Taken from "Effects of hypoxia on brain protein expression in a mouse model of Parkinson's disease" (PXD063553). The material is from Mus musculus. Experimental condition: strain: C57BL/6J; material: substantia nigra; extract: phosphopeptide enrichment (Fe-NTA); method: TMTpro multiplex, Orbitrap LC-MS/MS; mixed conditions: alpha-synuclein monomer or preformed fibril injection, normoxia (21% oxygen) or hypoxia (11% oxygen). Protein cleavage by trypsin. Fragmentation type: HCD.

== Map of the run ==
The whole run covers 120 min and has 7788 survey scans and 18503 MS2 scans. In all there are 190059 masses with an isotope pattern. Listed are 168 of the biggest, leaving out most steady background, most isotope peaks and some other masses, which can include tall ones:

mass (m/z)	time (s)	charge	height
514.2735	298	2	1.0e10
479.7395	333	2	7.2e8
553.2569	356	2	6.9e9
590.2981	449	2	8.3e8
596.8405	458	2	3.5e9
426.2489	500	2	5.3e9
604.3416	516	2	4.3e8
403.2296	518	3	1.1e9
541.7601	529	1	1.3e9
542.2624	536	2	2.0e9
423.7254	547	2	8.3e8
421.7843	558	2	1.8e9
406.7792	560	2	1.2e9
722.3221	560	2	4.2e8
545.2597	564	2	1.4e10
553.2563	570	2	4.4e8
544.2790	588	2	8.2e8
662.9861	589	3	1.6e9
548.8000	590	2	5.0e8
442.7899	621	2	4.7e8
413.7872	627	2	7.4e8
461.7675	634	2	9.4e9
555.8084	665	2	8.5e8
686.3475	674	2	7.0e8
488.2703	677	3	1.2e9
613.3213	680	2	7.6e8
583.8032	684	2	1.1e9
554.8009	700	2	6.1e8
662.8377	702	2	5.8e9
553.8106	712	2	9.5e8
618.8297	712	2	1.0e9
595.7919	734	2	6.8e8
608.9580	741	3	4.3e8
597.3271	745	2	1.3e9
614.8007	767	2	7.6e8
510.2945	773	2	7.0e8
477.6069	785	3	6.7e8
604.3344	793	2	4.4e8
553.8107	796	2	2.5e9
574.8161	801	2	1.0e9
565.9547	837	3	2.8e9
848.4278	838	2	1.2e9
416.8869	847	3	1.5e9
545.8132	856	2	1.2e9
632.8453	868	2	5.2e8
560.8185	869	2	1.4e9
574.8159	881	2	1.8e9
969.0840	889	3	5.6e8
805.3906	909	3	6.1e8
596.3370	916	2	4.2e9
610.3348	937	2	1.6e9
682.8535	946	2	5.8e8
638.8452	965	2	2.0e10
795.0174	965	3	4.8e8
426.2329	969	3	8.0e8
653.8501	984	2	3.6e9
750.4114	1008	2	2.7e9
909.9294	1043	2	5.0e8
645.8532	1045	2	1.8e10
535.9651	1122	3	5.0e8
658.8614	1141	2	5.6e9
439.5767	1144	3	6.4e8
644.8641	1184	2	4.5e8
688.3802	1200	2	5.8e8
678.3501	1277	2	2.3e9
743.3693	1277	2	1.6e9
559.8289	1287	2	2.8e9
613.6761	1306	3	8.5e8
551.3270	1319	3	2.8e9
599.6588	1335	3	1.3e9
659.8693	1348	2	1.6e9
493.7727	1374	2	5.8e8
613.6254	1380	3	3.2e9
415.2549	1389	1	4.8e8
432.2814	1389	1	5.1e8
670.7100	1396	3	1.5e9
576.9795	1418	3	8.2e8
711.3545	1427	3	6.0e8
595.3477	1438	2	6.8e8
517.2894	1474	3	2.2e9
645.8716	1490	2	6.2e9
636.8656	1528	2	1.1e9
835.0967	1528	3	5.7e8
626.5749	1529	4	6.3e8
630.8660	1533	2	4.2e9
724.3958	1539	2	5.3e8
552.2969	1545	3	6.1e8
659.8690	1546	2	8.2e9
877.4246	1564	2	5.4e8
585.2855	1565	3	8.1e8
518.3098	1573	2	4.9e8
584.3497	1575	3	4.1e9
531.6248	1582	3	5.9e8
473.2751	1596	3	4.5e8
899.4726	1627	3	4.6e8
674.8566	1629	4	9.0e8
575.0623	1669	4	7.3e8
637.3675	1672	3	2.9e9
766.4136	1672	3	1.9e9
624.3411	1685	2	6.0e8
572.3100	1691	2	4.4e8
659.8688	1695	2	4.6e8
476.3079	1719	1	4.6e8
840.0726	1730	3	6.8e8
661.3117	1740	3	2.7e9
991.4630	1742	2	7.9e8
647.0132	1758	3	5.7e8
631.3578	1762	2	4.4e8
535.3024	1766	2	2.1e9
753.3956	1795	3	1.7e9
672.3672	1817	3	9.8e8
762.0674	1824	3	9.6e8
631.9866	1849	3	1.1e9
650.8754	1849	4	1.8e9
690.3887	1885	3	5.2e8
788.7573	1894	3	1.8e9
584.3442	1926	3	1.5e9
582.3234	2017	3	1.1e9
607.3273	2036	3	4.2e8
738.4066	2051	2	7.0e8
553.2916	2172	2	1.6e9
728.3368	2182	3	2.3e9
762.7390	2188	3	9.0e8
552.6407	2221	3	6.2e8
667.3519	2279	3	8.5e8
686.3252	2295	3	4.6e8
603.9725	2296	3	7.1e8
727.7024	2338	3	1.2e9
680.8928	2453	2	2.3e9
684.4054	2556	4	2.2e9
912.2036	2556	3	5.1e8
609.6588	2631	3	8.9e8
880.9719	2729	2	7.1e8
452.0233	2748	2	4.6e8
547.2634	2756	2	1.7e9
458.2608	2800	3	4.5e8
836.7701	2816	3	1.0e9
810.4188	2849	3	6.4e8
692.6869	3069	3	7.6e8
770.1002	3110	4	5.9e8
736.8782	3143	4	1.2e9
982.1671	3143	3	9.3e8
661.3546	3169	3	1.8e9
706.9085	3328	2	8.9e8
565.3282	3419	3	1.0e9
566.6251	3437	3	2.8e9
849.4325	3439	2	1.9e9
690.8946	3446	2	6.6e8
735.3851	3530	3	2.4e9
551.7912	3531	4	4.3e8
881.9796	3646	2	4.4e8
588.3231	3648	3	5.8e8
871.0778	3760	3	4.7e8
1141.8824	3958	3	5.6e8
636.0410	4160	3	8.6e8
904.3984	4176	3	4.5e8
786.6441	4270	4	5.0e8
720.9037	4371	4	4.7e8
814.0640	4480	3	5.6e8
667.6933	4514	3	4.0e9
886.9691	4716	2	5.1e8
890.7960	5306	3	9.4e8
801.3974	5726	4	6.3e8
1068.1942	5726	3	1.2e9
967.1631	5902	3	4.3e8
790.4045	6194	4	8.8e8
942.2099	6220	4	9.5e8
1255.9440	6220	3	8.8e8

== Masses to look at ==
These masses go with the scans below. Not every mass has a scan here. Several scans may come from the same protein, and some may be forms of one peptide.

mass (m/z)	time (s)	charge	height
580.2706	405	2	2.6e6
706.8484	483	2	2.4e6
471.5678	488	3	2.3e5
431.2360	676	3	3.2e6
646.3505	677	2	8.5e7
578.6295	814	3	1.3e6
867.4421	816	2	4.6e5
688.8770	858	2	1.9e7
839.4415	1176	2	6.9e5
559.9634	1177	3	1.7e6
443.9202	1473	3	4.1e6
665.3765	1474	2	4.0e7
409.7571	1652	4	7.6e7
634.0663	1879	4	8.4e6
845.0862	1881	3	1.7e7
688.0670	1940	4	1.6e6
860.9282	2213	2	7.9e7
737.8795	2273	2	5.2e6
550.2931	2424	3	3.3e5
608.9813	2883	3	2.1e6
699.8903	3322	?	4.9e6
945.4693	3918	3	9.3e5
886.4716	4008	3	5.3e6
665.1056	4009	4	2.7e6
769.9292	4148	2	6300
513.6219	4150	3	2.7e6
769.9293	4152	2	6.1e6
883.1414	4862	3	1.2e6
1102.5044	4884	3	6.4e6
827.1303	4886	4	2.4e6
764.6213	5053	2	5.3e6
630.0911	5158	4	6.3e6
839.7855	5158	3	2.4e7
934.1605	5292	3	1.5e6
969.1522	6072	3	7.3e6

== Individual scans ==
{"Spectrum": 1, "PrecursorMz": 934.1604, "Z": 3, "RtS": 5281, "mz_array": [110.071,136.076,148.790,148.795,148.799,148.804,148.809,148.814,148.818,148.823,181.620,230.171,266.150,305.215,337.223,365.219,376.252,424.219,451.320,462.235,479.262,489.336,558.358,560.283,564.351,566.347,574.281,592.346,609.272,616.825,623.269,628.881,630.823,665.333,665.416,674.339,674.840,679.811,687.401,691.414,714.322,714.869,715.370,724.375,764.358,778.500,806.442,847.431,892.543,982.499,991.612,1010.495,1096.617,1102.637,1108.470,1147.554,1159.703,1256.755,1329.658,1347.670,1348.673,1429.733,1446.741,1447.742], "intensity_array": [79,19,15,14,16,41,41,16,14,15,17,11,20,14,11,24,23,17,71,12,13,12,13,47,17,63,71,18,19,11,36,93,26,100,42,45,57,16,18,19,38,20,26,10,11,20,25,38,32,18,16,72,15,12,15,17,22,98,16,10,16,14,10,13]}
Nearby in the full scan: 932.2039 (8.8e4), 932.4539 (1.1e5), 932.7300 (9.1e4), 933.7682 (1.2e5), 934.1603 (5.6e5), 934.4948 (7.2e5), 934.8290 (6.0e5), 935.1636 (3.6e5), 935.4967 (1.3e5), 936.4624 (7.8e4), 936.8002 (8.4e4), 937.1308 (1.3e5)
Annotated peaks: {"451.320": "y1 +K(+304.21)", "566.347": "y2 +D", "665.416": "y3 +V", "778.500": "y4 +L", "892.543": "y5 +N", "991.612": "y6 +V", "1159.703": "y8 +PA", "1256.755": "y9 +P", "628.881": "y9++", "376.252": "b1 +(+304.21)-A", "489.336": "b2 +L", "1108.470": "b6", "623.269": "b7++ +H", "679.811": "b8++ +L", "558.358": "b3-H3PO4", "687.401": "b4-H3PO4", "847.431": "b5-H3PO4", "1010.495": "b6-H3PO4", "1147.554": "b7-H3PO4", "574.281": "b7-H3PO4++", "630.823": "b8-H3PO4++", "1347.670": "b9-H3PO4", "674.339": "b9-H3PO4++", "714.322": "b9-H2O++", "1446.741": "b10-H3PO4", "266.150": "int. PPA", "365.219": "int. VPPA", "479.262": "int. PPAVN", "592.346": "int. PPAVNL", "110.071": "immonium H", "136.076": "immonium Y", "305.215": "tag ion", "674.840": "b9-H3PO4++ isotope", "1348.673": "b9-H3PO4 isotope", "1447.742": "b10-H3PO4 isotope"}
Best candidate: (+304.21)-ALS(+79.97)EC(+57.02)YHLSVPPAVNLVDK(+304.21)
Probability: 99%
Protein: Isoform 4 of Microtubule-associated protein 4 (Map4, P27546-4) (or a close relative)

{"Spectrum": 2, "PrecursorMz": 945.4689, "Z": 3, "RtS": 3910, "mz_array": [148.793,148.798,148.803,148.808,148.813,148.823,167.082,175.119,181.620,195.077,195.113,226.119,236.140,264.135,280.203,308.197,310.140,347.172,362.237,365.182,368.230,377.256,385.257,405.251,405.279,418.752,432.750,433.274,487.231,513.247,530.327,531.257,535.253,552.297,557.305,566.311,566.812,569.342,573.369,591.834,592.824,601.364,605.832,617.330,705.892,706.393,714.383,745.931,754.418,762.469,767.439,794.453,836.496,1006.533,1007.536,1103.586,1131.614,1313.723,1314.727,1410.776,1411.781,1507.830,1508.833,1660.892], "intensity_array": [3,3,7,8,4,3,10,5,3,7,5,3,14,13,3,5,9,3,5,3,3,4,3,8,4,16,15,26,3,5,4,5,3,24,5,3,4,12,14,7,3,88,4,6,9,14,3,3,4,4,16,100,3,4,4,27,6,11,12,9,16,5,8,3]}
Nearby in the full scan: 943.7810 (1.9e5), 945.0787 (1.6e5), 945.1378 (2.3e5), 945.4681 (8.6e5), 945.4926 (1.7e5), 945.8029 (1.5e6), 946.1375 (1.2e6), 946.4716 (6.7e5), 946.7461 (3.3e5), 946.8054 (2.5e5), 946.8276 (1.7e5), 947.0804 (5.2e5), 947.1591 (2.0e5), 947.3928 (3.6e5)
Annotated peaks: {"175.119": "y1 +R", "385.257": "y3 +PL", "569.342": "y5 +PS", "794.453": "y7 +PQ", "1006.533": "y9 +PD", "1103.586": "y10 +P", "552.297": "y10++", "1313.723": "y12 +PL", "1410.776": "y13 +P", "705.892": "y13++", "1507.830": "y14 +P", "754.418": "y14++", "362.237": "b1 +(+304.21)-G", "433.274": "b2 +A", "530.327": "b3 +P", "601.364": "b4 +A", "368.230": "y3-NH3", "767.439": "b6-H3PO4", "405.279": "a2", "573.369": "a4", "195.113": "int. PP", "226.119": "int. PQ", "308.197": "int. PPL", "310.140": "int. PPD", "405.251": "int. PPPL", "535.253": "int. PPDPQ", "617.330": "int. PPLPPD", "706.393": "y13++ isotope", "1007.536": "y9 isotope", "1314.727": "y12 isotope", "1508.833": "y14 isotope"}
Best candidate: (+304.21)-GAPAPS(+79.97)PPTS(+79.97)PPPLPPDPQPSPLR
Probability: 90%
Runners-up: (+304.21)-GAPAPS(+79.97)PPT(+79.97)SPPPLPPDPQPSPLR - 5%
The fragments leave the site open.
Protein: IQ motif and SEC7 domain-containing protein 3 (Iqsec3, Q3TES0)

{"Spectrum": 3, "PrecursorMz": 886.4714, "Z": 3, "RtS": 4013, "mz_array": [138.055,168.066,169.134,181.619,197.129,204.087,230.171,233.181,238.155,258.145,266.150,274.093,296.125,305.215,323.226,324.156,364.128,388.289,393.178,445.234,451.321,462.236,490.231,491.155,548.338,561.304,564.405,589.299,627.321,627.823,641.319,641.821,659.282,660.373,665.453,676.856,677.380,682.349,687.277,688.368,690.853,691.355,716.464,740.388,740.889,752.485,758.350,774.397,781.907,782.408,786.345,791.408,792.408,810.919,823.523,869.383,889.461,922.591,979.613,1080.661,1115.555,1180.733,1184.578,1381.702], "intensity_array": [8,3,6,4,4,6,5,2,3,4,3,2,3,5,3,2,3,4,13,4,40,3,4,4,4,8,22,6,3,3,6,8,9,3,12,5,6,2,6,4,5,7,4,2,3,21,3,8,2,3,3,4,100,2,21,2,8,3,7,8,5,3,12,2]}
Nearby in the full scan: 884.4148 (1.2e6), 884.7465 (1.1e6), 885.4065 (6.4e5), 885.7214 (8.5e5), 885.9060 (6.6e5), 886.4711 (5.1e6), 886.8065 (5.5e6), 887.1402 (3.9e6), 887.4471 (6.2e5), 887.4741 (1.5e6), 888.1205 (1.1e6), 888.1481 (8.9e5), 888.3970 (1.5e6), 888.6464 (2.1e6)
Annotated peaks: {"451.321": "y1 +K(+304.21)", "564.405": "y2 +L", "665.453": "y3 +T", "752.485": "y4 +S", "823.523": "y5 +A", "922.591": "y6 +V", "979.613": "y7 +G", "1080.661": "y8 +T", "677.380": "b3 +(+42.01)-SDK(+304.21)", "792.408": "b4 +D", "889.461": "b5 +P", "445.234": "b5++", "1115.555": "b7 +PE", "774.397": "b4-H2O", "1184.578": "b8-H3PO4", "641.319": "b9-H3PO4++", "690.853": "b10-H3PO4++", "740.388": "b11-H3PO4++", "169.134": "int. PV-CO", "197.129": "int. PV", "258.145": "int. VTG", "324.156": "int. PPE", "364.128": "int. S(+79.97)PV", "491.155": "int. PPES(+79.97)", "548.338": "int. DK(+304.21)", "687.277": "int. PPES(+79.97)PV", "305.215": "tag ion", "641.821": "b9-H3PO4++ isotope", "691.355": "b10-H3PO4++ isotope", "740.889": "b11-H3PO4++ isotope"}
Best candidate: (+42.01)-SDK(+304.21)DPPES(+79.97)PVVTGVASTLK(+304.21)
Probability: 99%
Protein: Protein FAM114A2 (Fam114a2, Q8VE88)

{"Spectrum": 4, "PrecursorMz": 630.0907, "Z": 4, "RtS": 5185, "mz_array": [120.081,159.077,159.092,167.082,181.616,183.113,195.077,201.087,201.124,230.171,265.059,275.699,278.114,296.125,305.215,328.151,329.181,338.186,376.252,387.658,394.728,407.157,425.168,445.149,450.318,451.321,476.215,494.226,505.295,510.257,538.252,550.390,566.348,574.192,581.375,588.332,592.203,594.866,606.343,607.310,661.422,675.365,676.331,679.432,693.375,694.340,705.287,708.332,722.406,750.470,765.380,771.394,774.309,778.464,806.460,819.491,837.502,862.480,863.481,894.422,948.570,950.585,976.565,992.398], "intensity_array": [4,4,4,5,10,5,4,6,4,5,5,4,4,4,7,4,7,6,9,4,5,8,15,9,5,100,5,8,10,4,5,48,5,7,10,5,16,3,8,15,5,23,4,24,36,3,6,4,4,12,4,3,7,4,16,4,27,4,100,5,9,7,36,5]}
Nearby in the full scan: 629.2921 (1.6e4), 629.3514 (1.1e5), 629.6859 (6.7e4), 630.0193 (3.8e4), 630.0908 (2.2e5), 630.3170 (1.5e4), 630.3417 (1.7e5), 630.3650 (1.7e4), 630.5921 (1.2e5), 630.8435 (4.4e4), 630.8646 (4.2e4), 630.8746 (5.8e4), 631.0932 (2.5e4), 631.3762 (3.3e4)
Annotated peaks: {"451.321": "y1 +K(+304.21)", "550.390": "y2 +V", "275.699": "y2++", "679.432": "y3 +E", "750.470": "y4 +A", "837.502": "y5 +S", "950.585": "y6 +I", "771.394": "y11++", "376.252": "b1 +(+304.21)-A", "505.295": "b2 +E", "606.343": "b3 +T", "693.375": "b4 +S", "806.460": "b5 +L", "863.481": "b6 +G", "976.565": "b7 +I", "661.422": "y3-H2O", "819.491": "y5-H2O", "722.406": "y11-H3PO4++", "588.332": "b3-H2O", "675.365": "b4-H2O", "778.464": "a5", "948.570": "a7", "159.077": "int. SA", "183.113": "int. SL-H2O", "201.087": "int. AE", "201.124": "int. SL", "265.059": "int. PS(+79.97)", "328.151": "int. PTE", "592.203": "int. PS(+79.97)PTE", "705.287": "int. PS(+79.97)PTEI", "305.215": "tag ion"}
Best candidate: (+304.21)-AETSLGIPS(+79.97)PTEISAEVK(+304.21)
Probability: 90%
Runners-up: (+304.21)-AETSLGIPSPT(+79.97)EISAEVK(+304.21) - 5%
The fragments leave the site open.
Protein: Protein FAM114A2 (Fam114a2, Q8VE88)

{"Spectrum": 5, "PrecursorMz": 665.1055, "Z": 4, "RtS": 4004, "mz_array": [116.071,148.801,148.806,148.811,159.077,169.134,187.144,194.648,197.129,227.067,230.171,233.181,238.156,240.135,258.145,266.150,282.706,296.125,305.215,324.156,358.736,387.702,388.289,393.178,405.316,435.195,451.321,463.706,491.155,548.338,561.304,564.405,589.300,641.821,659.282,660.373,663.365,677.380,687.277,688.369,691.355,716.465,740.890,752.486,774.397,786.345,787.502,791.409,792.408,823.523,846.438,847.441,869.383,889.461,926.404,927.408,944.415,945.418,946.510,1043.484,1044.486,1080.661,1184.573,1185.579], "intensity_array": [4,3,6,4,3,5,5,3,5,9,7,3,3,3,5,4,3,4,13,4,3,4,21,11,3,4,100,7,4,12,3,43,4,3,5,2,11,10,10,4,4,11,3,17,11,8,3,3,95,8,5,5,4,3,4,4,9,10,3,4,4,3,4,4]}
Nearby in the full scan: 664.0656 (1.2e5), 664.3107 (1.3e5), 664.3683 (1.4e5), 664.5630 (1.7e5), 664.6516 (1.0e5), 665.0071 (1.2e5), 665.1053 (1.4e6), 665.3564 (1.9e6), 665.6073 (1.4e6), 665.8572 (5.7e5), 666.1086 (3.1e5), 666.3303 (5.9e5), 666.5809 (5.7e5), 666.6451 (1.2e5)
Same neutral mass as scan 3, at another charge and at about the same time. Recurring here: that scan's b3, b4, b5, y1, y2, y4, y5 and y8.
Annotated peaks: {"451.321": "y1 +K(+304.21)", "564.405": "y2 +L", "282.706": "y2++", "752.486": "y4 +ST", "823.523": "y5 +A", "1080.661": "y8 +TGV", "677.380": "b3 +(+42.01)-SDK(+304.21)", "792.408": "b4 +D", "889.461": "b5 +P", "227.067": "b2-H2O", "774.397": "b4-H2O", "387.702": "b4-H2O++", "1184.573": "b8-H3PO4", "159.077": "int. TG", "169.134": "int. PV-CO", "197.129": "int. PV", "240.135": "int. VTG-H2O", "258.145": "int. VTG", "324.156": "int. PPE", "491.155": "int. PPES(+79.97)", "548.338": "int. DK(+304.21)", "663.365": "int. DK(+304.21)D", "687.277": "int. PPES(+79.97)PV", "305.215": "tag ion", "1185.579": "b8-H3PO4 isotope"}
Best candidate: (+42.01)-SDK(+304.21)DPPES(+79.97)PVVTGVASTLK(+304.21)
Probability: 98%
Protein: Protein FAM114A2 (Fam114a2, Q8VE88)

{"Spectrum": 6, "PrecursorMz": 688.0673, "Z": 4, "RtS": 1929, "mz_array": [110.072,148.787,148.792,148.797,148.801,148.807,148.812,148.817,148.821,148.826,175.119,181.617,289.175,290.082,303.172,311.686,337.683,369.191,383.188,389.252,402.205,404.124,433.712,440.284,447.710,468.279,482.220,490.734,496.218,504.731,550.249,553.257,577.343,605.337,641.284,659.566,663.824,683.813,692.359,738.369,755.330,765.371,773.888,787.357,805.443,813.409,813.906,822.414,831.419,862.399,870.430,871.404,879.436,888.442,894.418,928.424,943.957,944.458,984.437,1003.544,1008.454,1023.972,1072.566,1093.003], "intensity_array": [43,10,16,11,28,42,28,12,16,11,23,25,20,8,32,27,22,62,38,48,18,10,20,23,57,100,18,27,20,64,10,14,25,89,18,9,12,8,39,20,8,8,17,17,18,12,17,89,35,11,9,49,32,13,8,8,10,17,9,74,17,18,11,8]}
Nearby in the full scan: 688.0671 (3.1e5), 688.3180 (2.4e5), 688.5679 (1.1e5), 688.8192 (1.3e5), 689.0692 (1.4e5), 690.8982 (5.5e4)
Annotated peaks: {"175.119": "y1 +R", "389.252": "y3 +TL", "692.359": "y6 +STD", "805.443": "y7 +L", "1003.544": "y9 +PT", "663.824": "y11++ +RS(+79.97)", "787.357": "y13++ +SC(+57.02)", "871.404": "y15++ +PA", "928.424": "y16++ +N", "468.279": "b1 +(+304.21)-Y", "605.337": "b2 +H", "303.172": "b2++", "765.371": "b3 +C(+57.02)", "383.188": "b3++", "894.418": "b4 +E", "447.710": "b4++", "1008.454": "b5 +N", "504.731": "b5++", "553.257": "b6++ +P", "1072.566": "y10-H3PO4", "738.369": "y13-H3PO4++", "773.888": "y14-H3PO4++", "822.414": "y15-H3PO4++", "862.399": "y15-H2O++", "879.436": "y16-H3PO4++", "943.957": "y17-H3PO4++", "984.437": "y17-NH3++", "496.218": "b5-NH3++", "1023.972": "b15-H3PO4++", "440.284": "a1", "577.343": "a2", "683.813": "prec-NH3++++", "290.082": "int. C(+57.02)E", "404.124": "int. C(+57.02)EN", "110.072": "immonium H", "944.458": "y17-H3PO4++ isotope"}
Best candidate: (+304.21)-YHC(+57.02)ENPASC(+57.02)RS(+79.97)PTLSTDTLR
Probability: 90%
Protein: IQ motif and SEC7 domain-containing protein 3 (Iqsec3, Q3TES0)

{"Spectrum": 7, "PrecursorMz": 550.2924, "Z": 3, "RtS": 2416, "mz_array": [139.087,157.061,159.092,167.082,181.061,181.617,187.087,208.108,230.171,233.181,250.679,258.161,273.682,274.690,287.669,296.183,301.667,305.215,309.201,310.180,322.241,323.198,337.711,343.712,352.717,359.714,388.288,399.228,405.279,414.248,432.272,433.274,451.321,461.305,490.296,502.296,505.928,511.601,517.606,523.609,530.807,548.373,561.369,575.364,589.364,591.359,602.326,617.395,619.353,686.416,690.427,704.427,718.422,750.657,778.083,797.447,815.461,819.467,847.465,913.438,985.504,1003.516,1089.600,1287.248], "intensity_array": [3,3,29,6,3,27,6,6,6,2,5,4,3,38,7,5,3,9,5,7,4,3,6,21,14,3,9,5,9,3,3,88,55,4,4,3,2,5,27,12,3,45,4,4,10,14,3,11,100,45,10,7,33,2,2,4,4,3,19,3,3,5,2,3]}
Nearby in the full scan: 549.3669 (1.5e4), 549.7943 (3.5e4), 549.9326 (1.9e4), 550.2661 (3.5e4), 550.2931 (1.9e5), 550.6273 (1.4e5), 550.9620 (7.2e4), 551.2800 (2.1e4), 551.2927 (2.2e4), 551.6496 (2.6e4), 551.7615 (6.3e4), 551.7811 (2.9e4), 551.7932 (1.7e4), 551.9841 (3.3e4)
Annotated peaks: {"451.321": "y1 +K(+304.21)", "548.373": "y2 +P", "274.690": "y2++", "433.274": "b1 +(+304.21)-Q", "619.353": "b2 +W", "718.422": "b3 +V", "847.465": "b4 +E", "617.395": "y3-H3PO4", "309.201": "y3-H3PO4++", "704.427": "y4-H3PO4", "352.717": "y4-H3PO4++", "913.438": "y5-H2O", "602.326": "b2-NH3", "1003.516": "b6-H3PO4", "405.279": "a1", "591.359": "a2", "690.427": "a3", "819.467": "a4", "159.092": "immonium W", "305.215": "tag ion"}
Best candidate: (+304.21)-QWVESS(+79.97)PK(+304.21)
Probability: 98%
Protein: Tensin-3 (Tns3, Q5SSZ5)

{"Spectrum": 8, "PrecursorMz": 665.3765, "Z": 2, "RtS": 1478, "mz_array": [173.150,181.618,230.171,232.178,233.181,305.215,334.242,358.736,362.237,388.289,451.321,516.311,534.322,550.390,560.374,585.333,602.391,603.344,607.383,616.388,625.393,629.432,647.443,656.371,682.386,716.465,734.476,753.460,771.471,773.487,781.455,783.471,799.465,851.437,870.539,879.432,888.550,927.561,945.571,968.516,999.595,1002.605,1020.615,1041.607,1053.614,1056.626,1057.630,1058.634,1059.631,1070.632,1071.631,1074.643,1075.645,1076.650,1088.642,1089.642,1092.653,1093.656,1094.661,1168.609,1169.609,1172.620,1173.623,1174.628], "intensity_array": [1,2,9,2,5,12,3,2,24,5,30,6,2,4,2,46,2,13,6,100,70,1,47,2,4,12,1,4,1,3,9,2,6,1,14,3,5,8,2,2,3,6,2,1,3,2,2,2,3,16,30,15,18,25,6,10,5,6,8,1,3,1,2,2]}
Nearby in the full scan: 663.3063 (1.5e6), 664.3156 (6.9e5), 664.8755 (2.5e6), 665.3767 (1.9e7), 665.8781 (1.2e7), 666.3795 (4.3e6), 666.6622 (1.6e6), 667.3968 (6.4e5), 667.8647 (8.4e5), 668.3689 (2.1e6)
Annotated peaks: {"451.321": "y1 +K(+304.21)", "550.390": "y2 +V", "647.443": "y3 +P", "968.516": "y6 +PGS(+79.97)", "362.237": "b1 +(+304.21)-G", "516.311": "b3 +PG", "879.432": "b6 +S(+79.97)PV", "629.432": "y3-H2O", "716.465": "y4-H3PO4", "358.736": "y4-H3PO4++", "773.487": "y5-H3PO4", "870.539": "y6-H3PO4", "585.333": "b4-H3PO4", "682.386": "b5-H3PO4", "781.455": "b6-H3PO4", "334.242": "a1", "851.437": "a6", "616.388": "prec-H3PO4++", "656.371": "prec-H2O++", "305.215": "tag ion"}
Best candidate: (+304.21)-GPGS(+79.97)PVK(+304.21)
Probability: 99%
Protein: IQ motif and SEC7 domain-containing protein 3 (Iqsec3, Q3TES0) (or a close relative)

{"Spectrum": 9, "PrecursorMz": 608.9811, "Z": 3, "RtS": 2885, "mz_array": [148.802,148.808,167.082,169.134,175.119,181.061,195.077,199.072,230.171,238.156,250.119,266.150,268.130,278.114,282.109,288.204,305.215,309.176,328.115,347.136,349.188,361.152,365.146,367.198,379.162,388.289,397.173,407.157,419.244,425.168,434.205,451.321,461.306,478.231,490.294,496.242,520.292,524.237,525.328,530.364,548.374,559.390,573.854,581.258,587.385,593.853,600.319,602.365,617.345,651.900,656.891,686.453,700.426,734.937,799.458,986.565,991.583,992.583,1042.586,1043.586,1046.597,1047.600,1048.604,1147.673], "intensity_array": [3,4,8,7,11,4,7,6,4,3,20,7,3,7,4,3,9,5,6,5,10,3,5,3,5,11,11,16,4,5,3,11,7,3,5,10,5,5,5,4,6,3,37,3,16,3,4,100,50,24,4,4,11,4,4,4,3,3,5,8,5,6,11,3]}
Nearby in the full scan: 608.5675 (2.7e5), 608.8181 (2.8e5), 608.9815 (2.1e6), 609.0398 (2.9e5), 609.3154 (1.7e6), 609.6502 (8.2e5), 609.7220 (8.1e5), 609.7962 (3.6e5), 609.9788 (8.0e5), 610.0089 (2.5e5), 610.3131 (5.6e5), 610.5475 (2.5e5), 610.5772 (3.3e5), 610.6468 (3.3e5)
Annotated peaks: {"175.119": "y1 +R", "288.204": "y2 +L", "419.244": "y3 +M", "520.292": "y4 +T", "617.345": "y5 +P", "309.176": "y5++", "525.328": "y6++ +K(+304.21)", "573.854": "y7++ +P", "602.365": "y8++ +G", "651.900": "y9++ +V", "700.426": "y10++ +P", "600.319": "y5-NH3", "593.853": "y8-NH3++", "734.937": "y11-H3PO4++", "799.458": "y12-H3PO4++", "328.115": "b3-H3PO4", "425.168": "b4-H3PO4", "524.237": "b5-H3PO4", "581.258": "b6-H3PO4", "530.364": "int. PK(+304.21)", "587.385": "int. GPK(+304.21)", "686.453": "int. VGPK(+304.21)", "305.215": "tag ion"}
Best candidate: (+42.01)-SES(+79.97)PVGPK(+304.21)PTMLR
Probability: 99%
Protein: Tensin-3 (Tns3, Q5SSZ5)

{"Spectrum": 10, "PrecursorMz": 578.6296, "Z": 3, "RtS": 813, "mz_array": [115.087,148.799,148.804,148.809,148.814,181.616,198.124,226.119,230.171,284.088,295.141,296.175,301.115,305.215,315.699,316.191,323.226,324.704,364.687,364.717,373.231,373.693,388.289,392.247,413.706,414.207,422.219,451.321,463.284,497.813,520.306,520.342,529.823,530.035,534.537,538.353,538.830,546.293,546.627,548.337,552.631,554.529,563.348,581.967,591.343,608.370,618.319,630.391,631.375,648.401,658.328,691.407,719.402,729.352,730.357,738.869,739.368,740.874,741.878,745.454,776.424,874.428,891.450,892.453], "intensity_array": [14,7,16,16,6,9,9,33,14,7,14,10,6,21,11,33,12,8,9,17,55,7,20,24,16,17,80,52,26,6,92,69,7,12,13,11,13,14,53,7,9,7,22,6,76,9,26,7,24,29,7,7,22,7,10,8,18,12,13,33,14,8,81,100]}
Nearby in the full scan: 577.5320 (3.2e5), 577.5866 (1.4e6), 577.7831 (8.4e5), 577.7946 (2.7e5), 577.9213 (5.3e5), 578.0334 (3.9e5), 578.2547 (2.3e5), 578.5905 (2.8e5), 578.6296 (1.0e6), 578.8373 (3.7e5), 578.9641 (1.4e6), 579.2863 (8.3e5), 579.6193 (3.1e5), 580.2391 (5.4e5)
Annotated peaks: {"451.321": "y1 +K(+304.21)", "618.319": "y2 +S(+79.97)", "373.693": "y3++ +Q", "422.219": "y4++ +P", "392.247": "b1 +(+304.21)-S", "463.284": "b2 +A", "520.306": "b3 +G", "591.343": "b4 +A", "719.402": "b5 +Q", "776.424": "b6 +G", "891.450": "b7 +D", "520.342": "y2-H3PO4", "648.401": "y3-H3PO4", "729.352": "y3-NH3", "324.704": "y3-H3PO4++", "364.687": "y3-H2O++", "745.454": "y4-H3PO4", "373.231": "y4-H3PO4++", "413.706": "y4-NH3++", "874.428": "b7-NH3", "563.348": "a4", "691.407": "a5", "198.124": "int. PQ-CO", "226.119": "int. PQ", "301.115": "int. QGD", "305.215": "tag ion", "414.207": "y4-NH3++ isotope"}
Best candidate: (+304.21)-SAGAQGDPQS(+79.97)K(+304.21)
Probability: 99%
Protein: IQ motif and SEC7 domain-containing protein 3 (Iqsec3, Q3TES0)

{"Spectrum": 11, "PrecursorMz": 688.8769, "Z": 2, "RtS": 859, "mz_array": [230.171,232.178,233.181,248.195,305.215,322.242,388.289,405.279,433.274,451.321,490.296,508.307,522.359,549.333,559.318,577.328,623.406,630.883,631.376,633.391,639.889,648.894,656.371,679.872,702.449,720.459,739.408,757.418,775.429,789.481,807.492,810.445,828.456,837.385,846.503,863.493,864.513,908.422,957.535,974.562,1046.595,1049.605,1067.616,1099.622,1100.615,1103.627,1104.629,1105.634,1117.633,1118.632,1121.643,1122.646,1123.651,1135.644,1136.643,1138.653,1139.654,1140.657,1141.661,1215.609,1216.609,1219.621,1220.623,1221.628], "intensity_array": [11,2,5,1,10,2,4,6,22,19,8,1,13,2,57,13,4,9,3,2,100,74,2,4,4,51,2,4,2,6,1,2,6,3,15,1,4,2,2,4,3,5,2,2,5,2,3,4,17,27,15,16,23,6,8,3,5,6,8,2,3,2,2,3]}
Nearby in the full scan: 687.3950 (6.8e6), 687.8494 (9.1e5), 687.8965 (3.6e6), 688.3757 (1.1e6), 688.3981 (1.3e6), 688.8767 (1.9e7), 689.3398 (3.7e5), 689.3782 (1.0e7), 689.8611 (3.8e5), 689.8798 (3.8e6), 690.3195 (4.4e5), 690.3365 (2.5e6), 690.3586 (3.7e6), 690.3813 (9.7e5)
Annotated peaks: {"451.321": "y1 +K(+304.21)", "522.359": "y2 +A", "623.406": "y3 +T", "720.459": "y4 +P", "433.274": "b1 +(+304.21)-Q", "490.296": "b2 +G", "702.449": "y4-H2O", "789.481": "y5-H3PO4", "846.503": "y6-H3PO4", "559.318": "b3-H3PO4", "656.371": "b4-H3PO4", "757.418": "b5-H3PO4", "837.385": "b5-H2O", "828.456": "b6-H3PO4", "908.422": "b6-H2O", "405.279": "a1", "639.889": "prec-H3PO4++", "679.872": "prec-H2O++", "305.215": "tag ion"}
Best candidate: (+304.21)-QGS(+79.97)PTAK(+304.21)
Probability: 99%
Protein: IQ motif and SEC7 domain-containing protein 3 (Iqsec3, Q3TES0)

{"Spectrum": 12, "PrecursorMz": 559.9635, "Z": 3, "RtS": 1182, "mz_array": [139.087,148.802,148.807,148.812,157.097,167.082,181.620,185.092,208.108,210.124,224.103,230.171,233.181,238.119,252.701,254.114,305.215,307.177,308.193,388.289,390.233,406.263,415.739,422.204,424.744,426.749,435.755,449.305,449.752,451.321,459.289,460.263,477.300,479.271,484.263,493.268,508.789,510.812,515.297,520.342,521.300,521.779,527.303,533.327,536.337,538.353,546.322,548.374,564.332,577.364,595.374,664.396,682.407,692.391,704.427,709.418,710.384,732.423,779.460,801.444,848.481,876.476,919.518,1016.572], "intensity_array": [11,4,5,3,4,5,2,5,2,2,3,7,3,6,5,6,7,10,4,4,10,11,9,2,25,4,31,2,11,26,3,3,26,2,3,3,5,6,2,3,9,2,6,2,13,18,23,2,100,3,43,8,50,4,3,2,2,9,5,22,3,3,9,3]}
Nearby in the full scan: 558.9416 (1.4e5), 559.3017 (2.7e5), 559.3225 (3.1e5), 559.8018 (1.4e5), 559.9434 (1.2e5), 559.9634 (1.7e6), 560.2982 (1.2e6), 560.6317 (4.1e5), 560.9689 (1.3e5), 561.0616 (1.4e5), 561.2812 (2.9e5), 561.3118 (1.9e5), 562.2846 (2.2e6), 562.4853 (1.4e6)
Annotated peaks: {"451.321": "y1 +K(+304.21)", "538.353": "y2 +S", "595.374": "y3 +G", "682.407": "y4 +S", "779.460": "y5 +P", "390.233": "y5++", "406.263": "b1 +(+304.21)-T", "477.300": "b2 +A", "564.332": "b3 +S", "732.423": "b5 +PA", "520.342": "y2-H2O", "577.364": "y3-H2O", "664.396": "y4-H2O", "848.481": "y6-H3PO4", "424.744": "y6-H3PO4++", "919.518": "y7-H3PO4", "460.263": "y7-H3PO4++", "1016.572": "y8-H3PO4", "508.789": "y8-H3PO4++", "459.289": "b2-H2O", "546.322": "b3-H2O", "801.444": "b6-H3PO4", "449.305": "a2", "536.337": "a3", "704.427": "a5", "527.303": "prec-H3PO4+++", "157.097": "int. SP-CO", "167.082": "int. SP-H2O", "185.092": "int. SP", "305.215": "tag ion"}
Best candidate: (+304.21)-TASPAS(+79.97)PSGSK(+304.21)
Probability: 99%
Protein: SH2 domain-containing protein 3C (Sh2d3c, Q9QZS8)

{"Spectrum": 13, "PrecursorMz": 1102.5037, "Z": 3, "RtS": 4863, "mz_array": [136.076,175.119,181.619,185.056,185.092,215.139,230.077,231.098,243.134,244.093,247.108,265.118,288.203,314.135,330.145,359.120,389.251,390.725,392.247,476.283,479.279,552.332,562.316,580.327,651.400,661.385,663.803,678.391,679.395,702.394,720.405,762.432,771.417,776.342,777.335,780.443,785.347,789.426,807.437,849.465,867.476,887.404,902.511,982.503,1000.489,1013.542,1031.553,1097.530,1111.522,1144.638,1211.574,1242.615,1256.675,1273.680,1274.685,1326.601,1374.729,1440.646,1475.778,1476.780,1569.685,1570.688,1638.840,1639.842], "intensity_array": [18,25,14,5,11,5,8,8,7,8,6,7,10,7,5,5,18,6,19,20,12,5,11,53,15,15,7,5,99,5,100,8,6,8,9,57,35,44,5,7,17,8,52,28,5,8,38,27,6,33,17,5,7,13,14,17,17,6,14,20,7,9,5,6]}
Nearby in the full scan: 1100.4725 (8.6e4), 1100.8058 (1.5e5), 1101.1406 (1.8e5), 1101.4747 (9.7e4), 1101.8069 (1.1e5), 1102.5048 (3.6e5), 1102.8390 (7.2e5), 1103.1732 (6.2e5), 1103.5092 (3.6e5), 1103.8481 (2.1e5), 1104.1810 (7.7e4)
Annotated peaks: {"175.119": "y1 +R", "288.203": "y2 +I", "389.251": "y3 +T", "476.283": "y4 +S", "720.405": "y6 +PF", "887.404": "y7 +S(+79.97)", "1000.489": "y8 +L", "1242.615": "y10 +LE", "392.247": "b1 +(+304.21)-S", "479.279": "b2 +S", "580.327": "b3 +T", "679.395": "b4 +V", "780.443": "b5 +T", "867.476": "b6 +S", "982.503": "b7 +D", "1097.530": "b8 +D", "1211.574": "b9 +N", "1326.601": "b10 +D", "1440.646": "b11 +N", "1569.685": "b12 +E", "702.394": "y6-H2O", "789.426": "y7-H3PO4", "902.511": "y8-H3PO4", "1031.553": "y9-H3PO4", "1111.522": "y9-H2O", "1144.638": "y10-H3PO4", "1273.680": "y11-H3PO4", "1374.729": "y12-H3PO4", "1475.778": "y13-H3PO4", "1638.840": "y14-H3PO4", "562.316": "b3-H2O", "661.385": "b4-H2O", "762.432": "b5-H2O", "849.465": "b6-H2O", "552.332": "a3", "651.400": "a4", "215.139": "int. TI", "230.077": "int. DN", "231.098": "int. TE", "243.134": "int. EL", "244.093": "int. NE", "247.108": "int. YT-H2O", "265.118": "int. YT", "359.120": "int. DNE", "136.076": "immonium Y", "1274.685": "y11-H3PO4 isotope", "1476.780": "y13-H3PO4 isotope", "1570.688": "b12 isotope", "1639.842": "y14-H3PO4 isotope"}
Best candidate: (+304.21)-SSTVTSDDNDNEYTTELELS(+79.97)PFSTIR
Probability: 99%
Protein: Prosaposin receptor GPR37 (Gpr37, Q9QY42)

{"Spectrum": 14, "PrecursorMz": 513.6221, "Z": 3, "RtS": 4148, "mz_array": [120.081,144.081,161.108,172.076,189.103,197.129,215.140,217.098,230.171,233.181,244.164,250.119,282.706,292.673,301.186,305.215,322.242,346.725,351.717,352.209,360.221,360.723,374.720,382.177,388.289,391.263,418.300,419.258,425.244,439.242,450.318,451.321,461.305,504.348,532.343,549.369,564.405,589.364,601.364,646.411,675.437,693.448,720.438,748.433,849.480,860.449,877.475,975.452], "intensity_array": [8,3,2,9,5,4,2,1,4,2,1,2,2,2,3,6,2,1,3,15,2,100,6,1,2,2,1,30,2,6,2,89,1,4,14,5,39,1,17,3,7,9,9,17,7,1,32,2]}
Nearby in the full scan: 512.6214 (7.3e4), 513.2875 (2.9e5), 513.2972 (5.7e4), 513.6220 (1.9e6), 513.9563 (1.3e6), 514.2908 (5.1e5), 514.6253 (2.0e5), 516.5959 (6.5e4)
Annotated peaks: {"451.321": "y1 +K(+304.21)", "564.405": "y2 +I", "282.706": "y2++", "693.448": "y3 +E", "419.258": "b1 +(+304.21)-N", "532.343": "b2 +L", "975.452": "b5 +S(+79.97)FE", "675.437": "y3-H2O", "601.364": "b3-H3PO4", "748.433": "b4-H3PO4", "877.475": "b5-H3PO4", "391.263": "a1", "504.348": "a2", "120.081": "immonium F", "305.215": "tag ion"}
Best candidate: (+304.21)-NLS(+79.97)FEIK(+304.21)
Probability: 99%
Protein: Tyrosine-protein phosphatase non-receptor type 12 (Ptpn12, P35831)

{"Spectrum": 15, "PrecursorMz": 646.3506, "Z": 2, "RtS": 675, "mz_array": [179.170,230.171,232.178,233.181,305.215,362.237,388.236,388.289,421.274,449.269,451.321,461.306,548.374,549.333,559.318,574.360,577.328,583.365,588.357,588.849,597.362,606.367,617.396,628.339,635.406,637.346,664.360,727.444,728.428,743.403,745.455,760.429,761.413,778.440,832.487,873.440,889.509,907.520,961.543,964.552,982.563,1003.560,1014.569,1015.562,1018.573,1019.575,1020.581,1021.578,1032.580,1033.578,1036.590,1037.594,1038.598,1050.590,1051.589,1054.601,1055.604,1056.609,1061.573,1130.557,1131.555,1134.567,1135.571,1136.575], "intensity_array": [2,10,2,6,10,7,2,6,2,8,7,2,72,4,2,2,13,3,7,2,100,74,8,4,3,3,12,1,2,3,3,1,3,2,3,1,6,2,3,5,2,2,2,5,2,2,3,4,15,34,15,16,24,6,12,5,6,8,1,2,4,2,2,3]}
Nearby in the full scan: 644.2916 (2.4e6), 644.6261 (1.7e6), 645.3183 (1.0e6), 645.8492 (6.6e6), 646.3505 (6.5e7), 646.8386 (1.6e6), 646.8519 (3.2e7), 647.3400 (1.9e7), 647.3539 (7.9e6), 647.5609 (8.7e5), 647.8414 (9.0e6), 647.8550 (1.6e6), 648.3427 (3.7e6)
Annotated peaks: {"451.321": "y1 +K(+304.21)", "548.374": "y2 +P", "362.237": "b1 +(+304.21)-G", "449.269": "b2 +S", "745.455": "y5-H3PO4", "832.487": "y6-H3PO4", "743.403": "b6-H3PO4", "421.274": "a2", "597.362": "prec-H3PO4++", "637.346": "prec-H2O++", "305.215": "tag ion"}
Best candidate: (+304.21)-GSGGT(+79.97)PK(+304.21)
Probability: 98%
Protein: Cap-specific mRNA (nucleoside-2'-O-)-methyltransferase 1 (Cmtr1, Q9DBC3)

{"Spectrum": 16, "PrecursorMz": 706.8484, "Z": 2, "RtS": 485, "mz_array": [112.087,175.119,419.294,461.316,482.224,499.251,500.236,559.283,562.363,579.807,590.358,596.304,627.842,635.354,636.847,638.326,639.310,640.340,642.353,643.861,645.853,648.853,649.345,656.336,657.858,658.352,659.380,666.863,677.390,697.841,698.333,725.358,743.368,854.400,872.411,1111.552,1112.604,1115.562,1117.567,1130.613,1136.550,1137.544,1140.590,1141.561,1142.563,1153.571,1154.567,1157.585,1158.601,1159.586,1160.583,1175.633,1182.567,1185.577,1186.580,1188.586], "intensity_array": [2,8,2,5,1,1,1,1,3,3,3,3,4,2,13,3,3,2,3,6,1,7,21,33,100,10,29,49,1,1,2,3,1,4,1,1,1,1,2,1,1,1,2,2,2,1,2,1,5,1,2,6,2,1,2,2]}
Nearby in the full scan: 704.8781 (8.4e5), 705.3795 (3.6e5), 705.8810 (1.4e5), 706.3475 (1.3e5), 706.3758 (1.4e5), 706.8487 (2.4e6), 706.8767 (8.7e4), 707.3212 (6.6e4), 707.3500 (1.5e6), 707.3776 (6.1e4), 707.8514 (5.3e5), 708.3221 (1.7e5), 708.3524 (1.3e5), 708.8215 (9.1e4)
Annotated peaks: {"175.119": "y1 +R", "559.283": "y5", "656.336": "y6 +P", "461.316": "b1 +(+304.21)-R", "590.358": "b2 +E", "638.326": "y6-H2O", "639.310": "y6-NH3", "725.358": "y7-H3PO4", "659.380": "b3-H3PO4", "1140.590": "b8-H3PO4", "562.363": "a2", "657.858": "prec-H3PO4++", "697.841": "prec-H2O++", "698.333": "prec-NH3++", "482.224": "int. PPSAE", "112.087": "immonium R-NH3"}
Best candidate: (+304.21)-RES(+79.97)PPSAER
Probability: 98%
Protein: Tensin-3 (Tns3, Q5SSZ5)

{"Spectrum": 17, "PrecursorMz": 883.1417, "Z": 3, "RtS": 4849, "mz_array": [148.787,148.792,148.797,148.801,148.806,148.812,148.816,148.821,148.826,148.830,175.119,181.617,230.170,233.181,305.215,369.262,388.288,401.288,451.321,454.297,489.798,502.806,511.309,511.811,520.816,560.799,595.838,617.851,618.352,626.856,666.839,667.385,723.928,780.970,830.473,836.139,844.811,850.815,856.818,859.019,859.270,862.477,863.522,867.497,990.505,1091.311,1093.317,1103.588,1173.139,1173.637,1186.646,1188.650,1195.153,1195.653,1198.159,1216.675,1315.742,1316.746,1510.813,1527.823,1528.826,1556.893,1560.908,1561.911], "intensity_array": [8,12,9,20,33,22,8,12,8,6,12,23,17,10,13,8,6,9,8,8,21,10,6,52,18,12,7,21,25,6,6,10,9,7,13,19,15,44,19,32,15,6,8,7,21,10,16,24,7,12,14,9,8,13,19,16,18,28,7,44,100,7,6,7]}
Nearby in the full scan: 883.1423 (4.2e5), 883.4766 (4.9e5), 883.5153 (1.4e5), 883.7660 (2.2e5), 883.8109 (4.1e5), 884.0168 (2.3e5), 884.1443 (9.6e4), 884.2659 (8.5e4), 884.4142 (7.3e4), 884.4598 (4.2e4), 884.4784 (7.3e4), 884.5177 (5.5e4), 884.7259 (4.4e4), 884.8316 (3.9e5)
Annotated peaks: {"175.119": "y1 +R", "401.288": "y3 +LI", "830.473": "y7", "990.505": "y8 +C(+57.02)", "1103.588": "y9 +L", "1216.675": "y10 +I", "1315.742": "y11 +V", "1527.823": "y13 +PD", "369.262": "b1++ +(+304.21)-K(+304.21)", "560.799": "b4++ +TS(+79.97)D", "666.839": "b6++ +PD", "454.297": "b3-H3PO4++", "511.811": "b4-H3PO4++", "617.851": "b6-H3PO4++", "667.385": "b7-H3PO4++", "723.928": "b8-H3PO4++", "305.215": "tag ion", "618.352": "b6-H3PO4++ isotope", "1316.746": "y11 isotope"}
Best candidate: (+304.21)-K(+304.21)TS(+79.97)DPDVILC(+57.02)NSVELIR
Probability: 80%
Runners-up: (+304.21)-K(+304.21)T(+79.97)SDPDVILC(+57.02)NSVELIR - 20%
The fragments leave the site open.
Protein: Probable RNA polymerase II nuclear localization protein SLC7A6OS (Slc7a6os, Q7TPE5)

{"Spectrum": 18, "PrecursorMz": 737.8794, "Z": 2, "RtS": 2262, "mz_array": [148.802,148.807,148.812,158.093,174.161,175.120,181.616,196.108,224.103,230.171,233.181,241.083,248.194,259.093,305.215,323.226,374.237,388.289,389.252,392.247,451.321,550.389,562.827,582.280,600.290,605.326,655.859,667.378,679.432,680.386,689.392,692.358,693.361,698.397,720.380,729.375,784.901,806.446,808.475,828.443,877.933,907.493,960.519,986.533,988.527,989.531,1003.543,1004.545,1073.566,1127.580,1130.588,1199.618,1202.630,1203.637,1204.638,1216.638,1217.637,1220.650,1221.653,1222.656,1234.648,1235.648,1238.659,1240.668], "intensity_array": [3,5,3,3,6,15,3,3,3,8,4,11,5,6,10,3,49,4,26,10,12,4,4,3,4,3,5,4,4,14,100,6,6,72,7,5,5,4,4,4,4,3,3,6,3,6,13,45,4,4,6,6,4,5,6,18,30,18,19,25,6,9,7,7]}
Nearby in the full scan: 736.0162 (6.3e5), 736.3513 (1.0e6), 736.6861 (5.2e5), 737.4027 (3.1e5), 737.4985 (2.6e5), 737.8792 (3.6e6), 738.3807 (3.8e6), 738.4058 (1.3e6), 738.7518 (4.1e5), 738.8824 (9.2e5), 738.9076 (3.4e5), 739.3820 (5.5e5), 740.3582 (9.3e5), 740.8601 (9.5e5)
Compared with scan 6, this peptide measures about 1274.50 Da lighter. Recurring here: that scan's y1, y3, y6 and y9.
Annotated peaks: {"175.120": "y1 +R", "389.252": "y3 +TL", "605.326": "y5 +TD", "692.358": "y6 +S", "1003.543": "y9 +PTL", "158.093": "y1-NH3", "988.527": "b7-H3PO4", "305.215": "tag ion"}
Best candidate: (+304.21)-S(+79.97)PTLSTDTLR
Probability: 90%
Protein: IQ motif and SEC7 domain-containing protein 3 (Iqsec3, Q3TES0)

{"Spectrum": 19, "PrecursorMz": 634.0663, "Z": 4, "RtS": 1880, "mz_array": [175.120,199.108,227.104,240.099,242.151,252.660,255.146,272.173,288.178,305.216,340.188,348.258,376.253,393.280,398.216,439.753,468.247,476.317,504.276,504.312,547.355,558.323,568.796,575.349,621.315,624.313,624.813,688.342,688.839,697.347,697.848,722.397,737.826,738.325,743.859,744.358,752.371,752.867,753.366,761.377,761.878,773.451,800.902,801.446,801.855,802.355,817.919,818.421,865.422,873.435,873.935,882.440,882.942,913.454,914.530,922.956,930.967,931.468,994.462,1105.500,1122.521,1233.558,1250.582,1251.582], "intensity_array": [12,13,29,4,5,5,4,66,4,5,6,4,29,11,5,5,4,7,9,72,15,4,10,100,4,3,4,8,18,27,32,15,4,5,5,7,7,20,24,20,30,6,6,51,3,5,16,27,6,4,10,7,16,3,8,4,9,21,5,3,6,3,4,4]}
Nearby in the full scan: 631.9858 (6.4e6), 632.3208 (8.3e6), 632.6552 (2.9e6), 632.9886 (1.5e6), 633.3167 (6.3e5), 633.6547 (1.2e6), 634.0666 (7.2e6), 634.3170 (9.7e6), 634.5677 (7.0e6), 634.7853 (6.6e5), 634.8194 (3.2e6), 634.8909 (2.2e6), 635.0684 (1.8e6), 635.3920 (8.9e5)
Annotated peaks: {"175.120": "y1 +R", "272.173": "y2 +P", "376.253": "b1 +(+304.21)-A", "504.312": "b2 +Q", "575.349": "b3 +A", "801.446": "b5 +PE", "914.530": "b6 +L", "255.146": "y2-NH3", "398.216": "y4-H3PO4", "722.397": "y8-H3PO4", "439.753": "y9-H3PO4++", "504.276": "y10-H3PO4++", "568.796": "y11-H3PO4++", "697.347": "y13-H3PO4++", "737.826": "y13-NH3++", "761.377": "y14-H3PO4++", "801.855": "y14-NH3++", "817.919": "y15-H3PO4++", "882.440": "y16-H3PO4++", "930.967": "y17-H3PO4++", "558.323": "b3-NH3", "348.258": "a1", "476.317": "a2", "547.355": "a3", "773.451": "a5", "199.108": "int. PE-CO", "227.104": "int. PE", "242.151": "int. LQ", "340.188": "int. PEL", "468.247": "int. PELQ", "305.216": "tag ion", "697.848": "y13-H3PO4++ isotope", "738.325": "y13-NH3++ isotope", "761.878": "y14-H3PO4++ isotope", "802.355": "y14-NH3++ isotope", "818.421": "y15-H3PO4++ isotope"}
Best candidate: (+304.21)-AQAPELQQEEERPGAVGS(+79.97)PR
Probability: 99%
Protein: IQ motif and SEC7 domain-containing protein 3 (Iqsec3, Q3TES0)

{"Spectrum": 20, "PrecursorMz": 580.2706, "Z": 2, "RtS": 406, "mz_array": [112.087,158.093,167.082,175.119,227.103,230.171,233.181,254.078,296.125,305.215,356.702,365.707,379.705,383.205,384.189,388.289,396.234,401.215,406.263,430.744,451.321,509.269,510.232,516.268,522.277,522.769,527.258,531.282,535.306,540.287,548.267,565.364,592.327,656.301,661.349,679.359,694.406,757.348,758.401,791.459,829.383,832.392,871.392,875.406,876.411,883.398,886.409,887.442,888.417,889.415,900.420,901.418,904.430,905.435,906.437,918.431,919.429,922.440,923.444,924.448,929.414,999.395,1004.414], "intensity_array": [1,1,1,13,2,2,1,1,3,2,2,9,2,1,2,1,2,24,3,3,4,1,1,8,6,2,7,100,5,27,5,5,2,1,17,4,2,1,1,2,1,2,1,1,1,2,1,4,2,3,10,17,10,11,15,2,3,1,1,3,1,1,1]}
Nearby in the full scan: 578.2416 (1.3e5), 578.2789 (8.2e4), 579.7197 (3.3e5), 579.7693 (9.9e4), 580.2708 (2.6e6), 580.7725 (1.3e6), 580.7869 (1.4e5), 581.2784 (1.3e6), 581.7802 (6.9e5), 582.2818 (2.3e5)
Annotated peaks: {"175.119": "y1 +R", "401.215": "y3 +PE", "406.263": "b1 +(+304.21)-T", "535.306": "b2 +E", "592.327": "b3 +G", "158.093": "y1-NH3", "383.205": "y3-H2O", "384.189": "y3-NH3", "527.258": "y5-H3PO4", "656.301": "y6-H3PO4", "661.349": "b4-H3PO4", "758.401": "b5-H3PO4", "887.442": "b6-H3PO4", "531.282": "prec-H3PO4++", "227.103": "int. PE", "112.087": "immonium R-NH3", "305.215": "tag ion"}
Best candidate: (+304.21)-TEGS(+79.97)PER
Probability: 99%
Protein: DNA mismatch repair protein Mlh1 (Mlh1, Q9JK91)

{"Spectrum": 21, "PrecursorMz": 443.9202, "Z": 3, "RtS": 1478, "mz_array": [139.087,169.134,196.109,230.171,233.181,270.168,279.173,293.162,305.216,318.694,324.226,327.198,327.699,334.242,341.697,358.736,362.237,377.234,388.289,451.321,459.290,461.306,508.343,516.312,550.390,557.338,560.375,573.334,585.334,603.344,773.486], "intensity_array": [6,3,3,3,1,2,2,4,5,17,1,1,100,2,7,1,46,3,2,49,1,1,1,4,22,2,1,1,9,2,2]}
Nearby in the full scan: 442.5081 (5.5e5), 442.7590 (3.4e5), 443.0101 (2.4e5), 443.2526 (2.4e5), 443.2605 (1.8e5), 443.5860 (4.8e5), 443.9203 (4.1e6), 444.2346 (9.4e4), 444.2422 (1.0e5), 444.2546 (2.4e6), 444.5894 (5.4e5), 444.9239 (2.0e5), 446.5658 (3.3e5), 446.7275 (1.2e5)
Same neutral mass as scan 8, at another charge and at about the same time. Recurring here: scan 8's b1, b3, y1 and y2.
Annotated peaks: {"451.321": "y1 +K(+304.21)", "550.390": "y2 +V", "324.226": "y3++ +P", "362.237": "b1 +(+304.21)-G", "459.290": "b2 +P", "516.312": "b3 +G", "358.736": "y4-H3PO4++", "773.486": "y5-H3PO4", "585.334": "b4-H3PO4", "334.242": "a1", "305.216": "tag ion"}
Best candidate: (+304.21)-GPGS(+79.97)PVK(+304.21)
Probability: 99%
Protein: IQ motif and SEC7 domain-containing protein 3 (Iqsec3, Q3TES0) (or a close relative)

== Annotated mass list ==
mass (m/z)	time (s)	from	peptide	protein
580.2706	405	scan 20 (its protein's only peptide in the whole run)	(+304.21)-TEGS(+79.97)PER	Mlh1 (rests on one peptide)
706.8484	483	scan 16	(+304.21)-RES(+79.97)PPSAER	Tns3
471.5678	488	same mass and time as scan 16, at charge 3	(+304.21)-RES(+79.97)PPSAER	Tns3
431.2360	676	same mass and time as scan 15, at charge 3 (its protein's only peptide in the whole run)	(+304.21)-GSGGT(+79.97)PK(+304.21)	Cmtr1 (rests on one peptide)
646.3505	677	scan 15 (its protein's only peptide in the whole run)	(+304.21)-GSGGT(+79.97)PK(+304.21)	Cmtr1 (rests on one peptide)
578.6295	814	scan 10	(+304.21)-SAGAQGDPQS(+79.97)K(+304.21)	Iqsec3
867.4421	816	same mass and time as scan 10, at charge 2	(+304.21)-SAGAQGDPQS(+79.97)K(+304.21)	Iqsec3
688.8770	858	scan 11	(+304.21)-QGS(+79.97)PTAK(+304.21)	Iqsec3
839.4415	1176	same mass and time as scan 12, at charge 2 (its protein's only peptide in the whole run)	(+304.21)-TASPAS(+79.97)PSGSK(+304.21)	Sh2d3c (rests on one peptide)
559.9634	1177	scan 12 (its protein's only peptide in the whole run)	(+304.21)-TASPAS(+79.97)PSGSK(+304.21)	Sh2d3c (rests on one peptide)
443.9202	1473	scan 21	(+304.21)-GPGS(+79.97)PVK(+304.21)	Iqsec3 (or a close relative)
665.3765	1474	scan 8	(+304.21)-GPGS(+79.97)PVK(+304.21)	Iqsec3 (or a close relative)
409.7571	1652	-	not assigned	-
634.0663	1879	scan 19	(+304.21)-AQAPELQQEEERPGAVGS(+79.97)PR	Iqsec3
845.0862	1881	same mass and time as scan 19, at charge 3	(+304.21)-AQAPELQQEEERPGAVGS(+79.97)PR	Iqsec3
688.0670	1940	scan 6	(+304.21)-YHC(+57.02)ENPASC(+57.02)RS(+79.97)PTLSTDTLR	Iqsec3
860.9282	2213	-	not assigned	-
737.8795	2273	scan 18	(+304.21)-S(+79.97)PTLSTDTLR	Iqsec3
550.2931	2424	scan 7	(+304.21)-QWVESS(+79.97)PK(+304.21)	Tns3
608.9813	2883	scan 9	(+42.01)-SES(+79.97)PVGPK(+304.21)PTMLR	Tns3
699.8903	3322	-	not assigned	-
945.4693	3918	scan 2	(+304.21)-GAPAPS(+79.97)PPTS(+79.97)PPPLPPDPQPSPLR (site uncertain)	Iqsec3
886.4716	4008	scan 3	(+42.01)-SDK(+304.21)DPPES(+79.97)PVVTGVASTLK(+304.21)	Fam114a2
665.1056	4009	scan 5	(+42.01)-SDK(+304.21)DPPES(+79.97)PVVTGVASTLK(+304.21)	Fam114a2
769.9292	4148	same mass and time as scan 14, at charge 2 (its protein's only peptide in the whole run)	(+304.21)-NLS(+79.97)FEIK(+304.21)	Ptpn12 (rests on one peptide)
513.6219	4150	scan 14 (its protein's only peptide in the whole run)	(+304.21)-NLS(+79.97)FEIK(+304.21)	Ptpn12 (rests on one peptide)
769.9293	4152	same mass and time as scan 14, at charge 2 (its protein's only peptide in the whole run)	(+304.21)-NLS(+79.97)FEIK(+304.21)	Ptpn12 (rests on one peptide)
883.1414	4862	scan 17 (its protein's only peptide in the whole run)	(+304.21)-K(+304.21)TS(+79.97)DPDVILC(+57.02)NSVELIR (site uncertain)	Slc7a6os (rests on one peptide)
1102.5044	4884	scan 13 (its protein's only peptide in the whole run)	(+304.21)-SSTVTSDDNDNEYTTELELS(+79.97)PFSTIR	Gpr37 (rests on one peptide)
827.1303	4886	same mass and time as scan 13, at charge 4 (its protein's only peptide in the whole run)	(+304.21)-SSTVTSDDNDNEYTTELELS(+79.97)PFSTIR	Gpr37 (rests on one peptide)
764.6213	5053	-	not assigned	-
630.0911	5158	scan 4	(+304.21)-AETSLGIPS(+79.97)PTEISAEVK(+304.21) (site uncertain)	Fam114a2
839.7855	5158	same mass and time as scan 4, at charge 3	(+304.21)-AETSLGIPS(+79.97)PTEISAEVK(+304.21) (site uncertain)	Fam114a2
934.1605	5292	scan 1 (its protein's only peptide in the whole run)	(+304.21)-ALS(+79.97)EC(+57.02)YHLSVPPAVNLVDK(+304.21)	Map4 (or a close relative) (rests on one peptide)
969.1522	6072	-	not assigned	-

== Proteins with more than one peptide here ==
- Scans 2, 6, 8, 10, 11, 18, 19 and 21: 7 peptides of IQ motif and SEC7 domain-containing protein 3 (Iqsec3, Q3TES0). These scans cover residues 239-258, 636-655, 1010-1027, 1063-1086 and 1149-1155 of its 1195 residues. 1 of the peptides could also come from a close relative.
- Scans 3, 4 and 5: 2 peptides of Protein FAM114A2 (Fam114a2, Q8VE88). These scans cover residues 2-20 and 111-128 of its 497 residues.
- Scans 7, 9 and 16: 3 peptides of Tensin-3 (Tns3, Q5SSZ5). These scans cover residues 892-904 and 932-948 of its 1440 residues.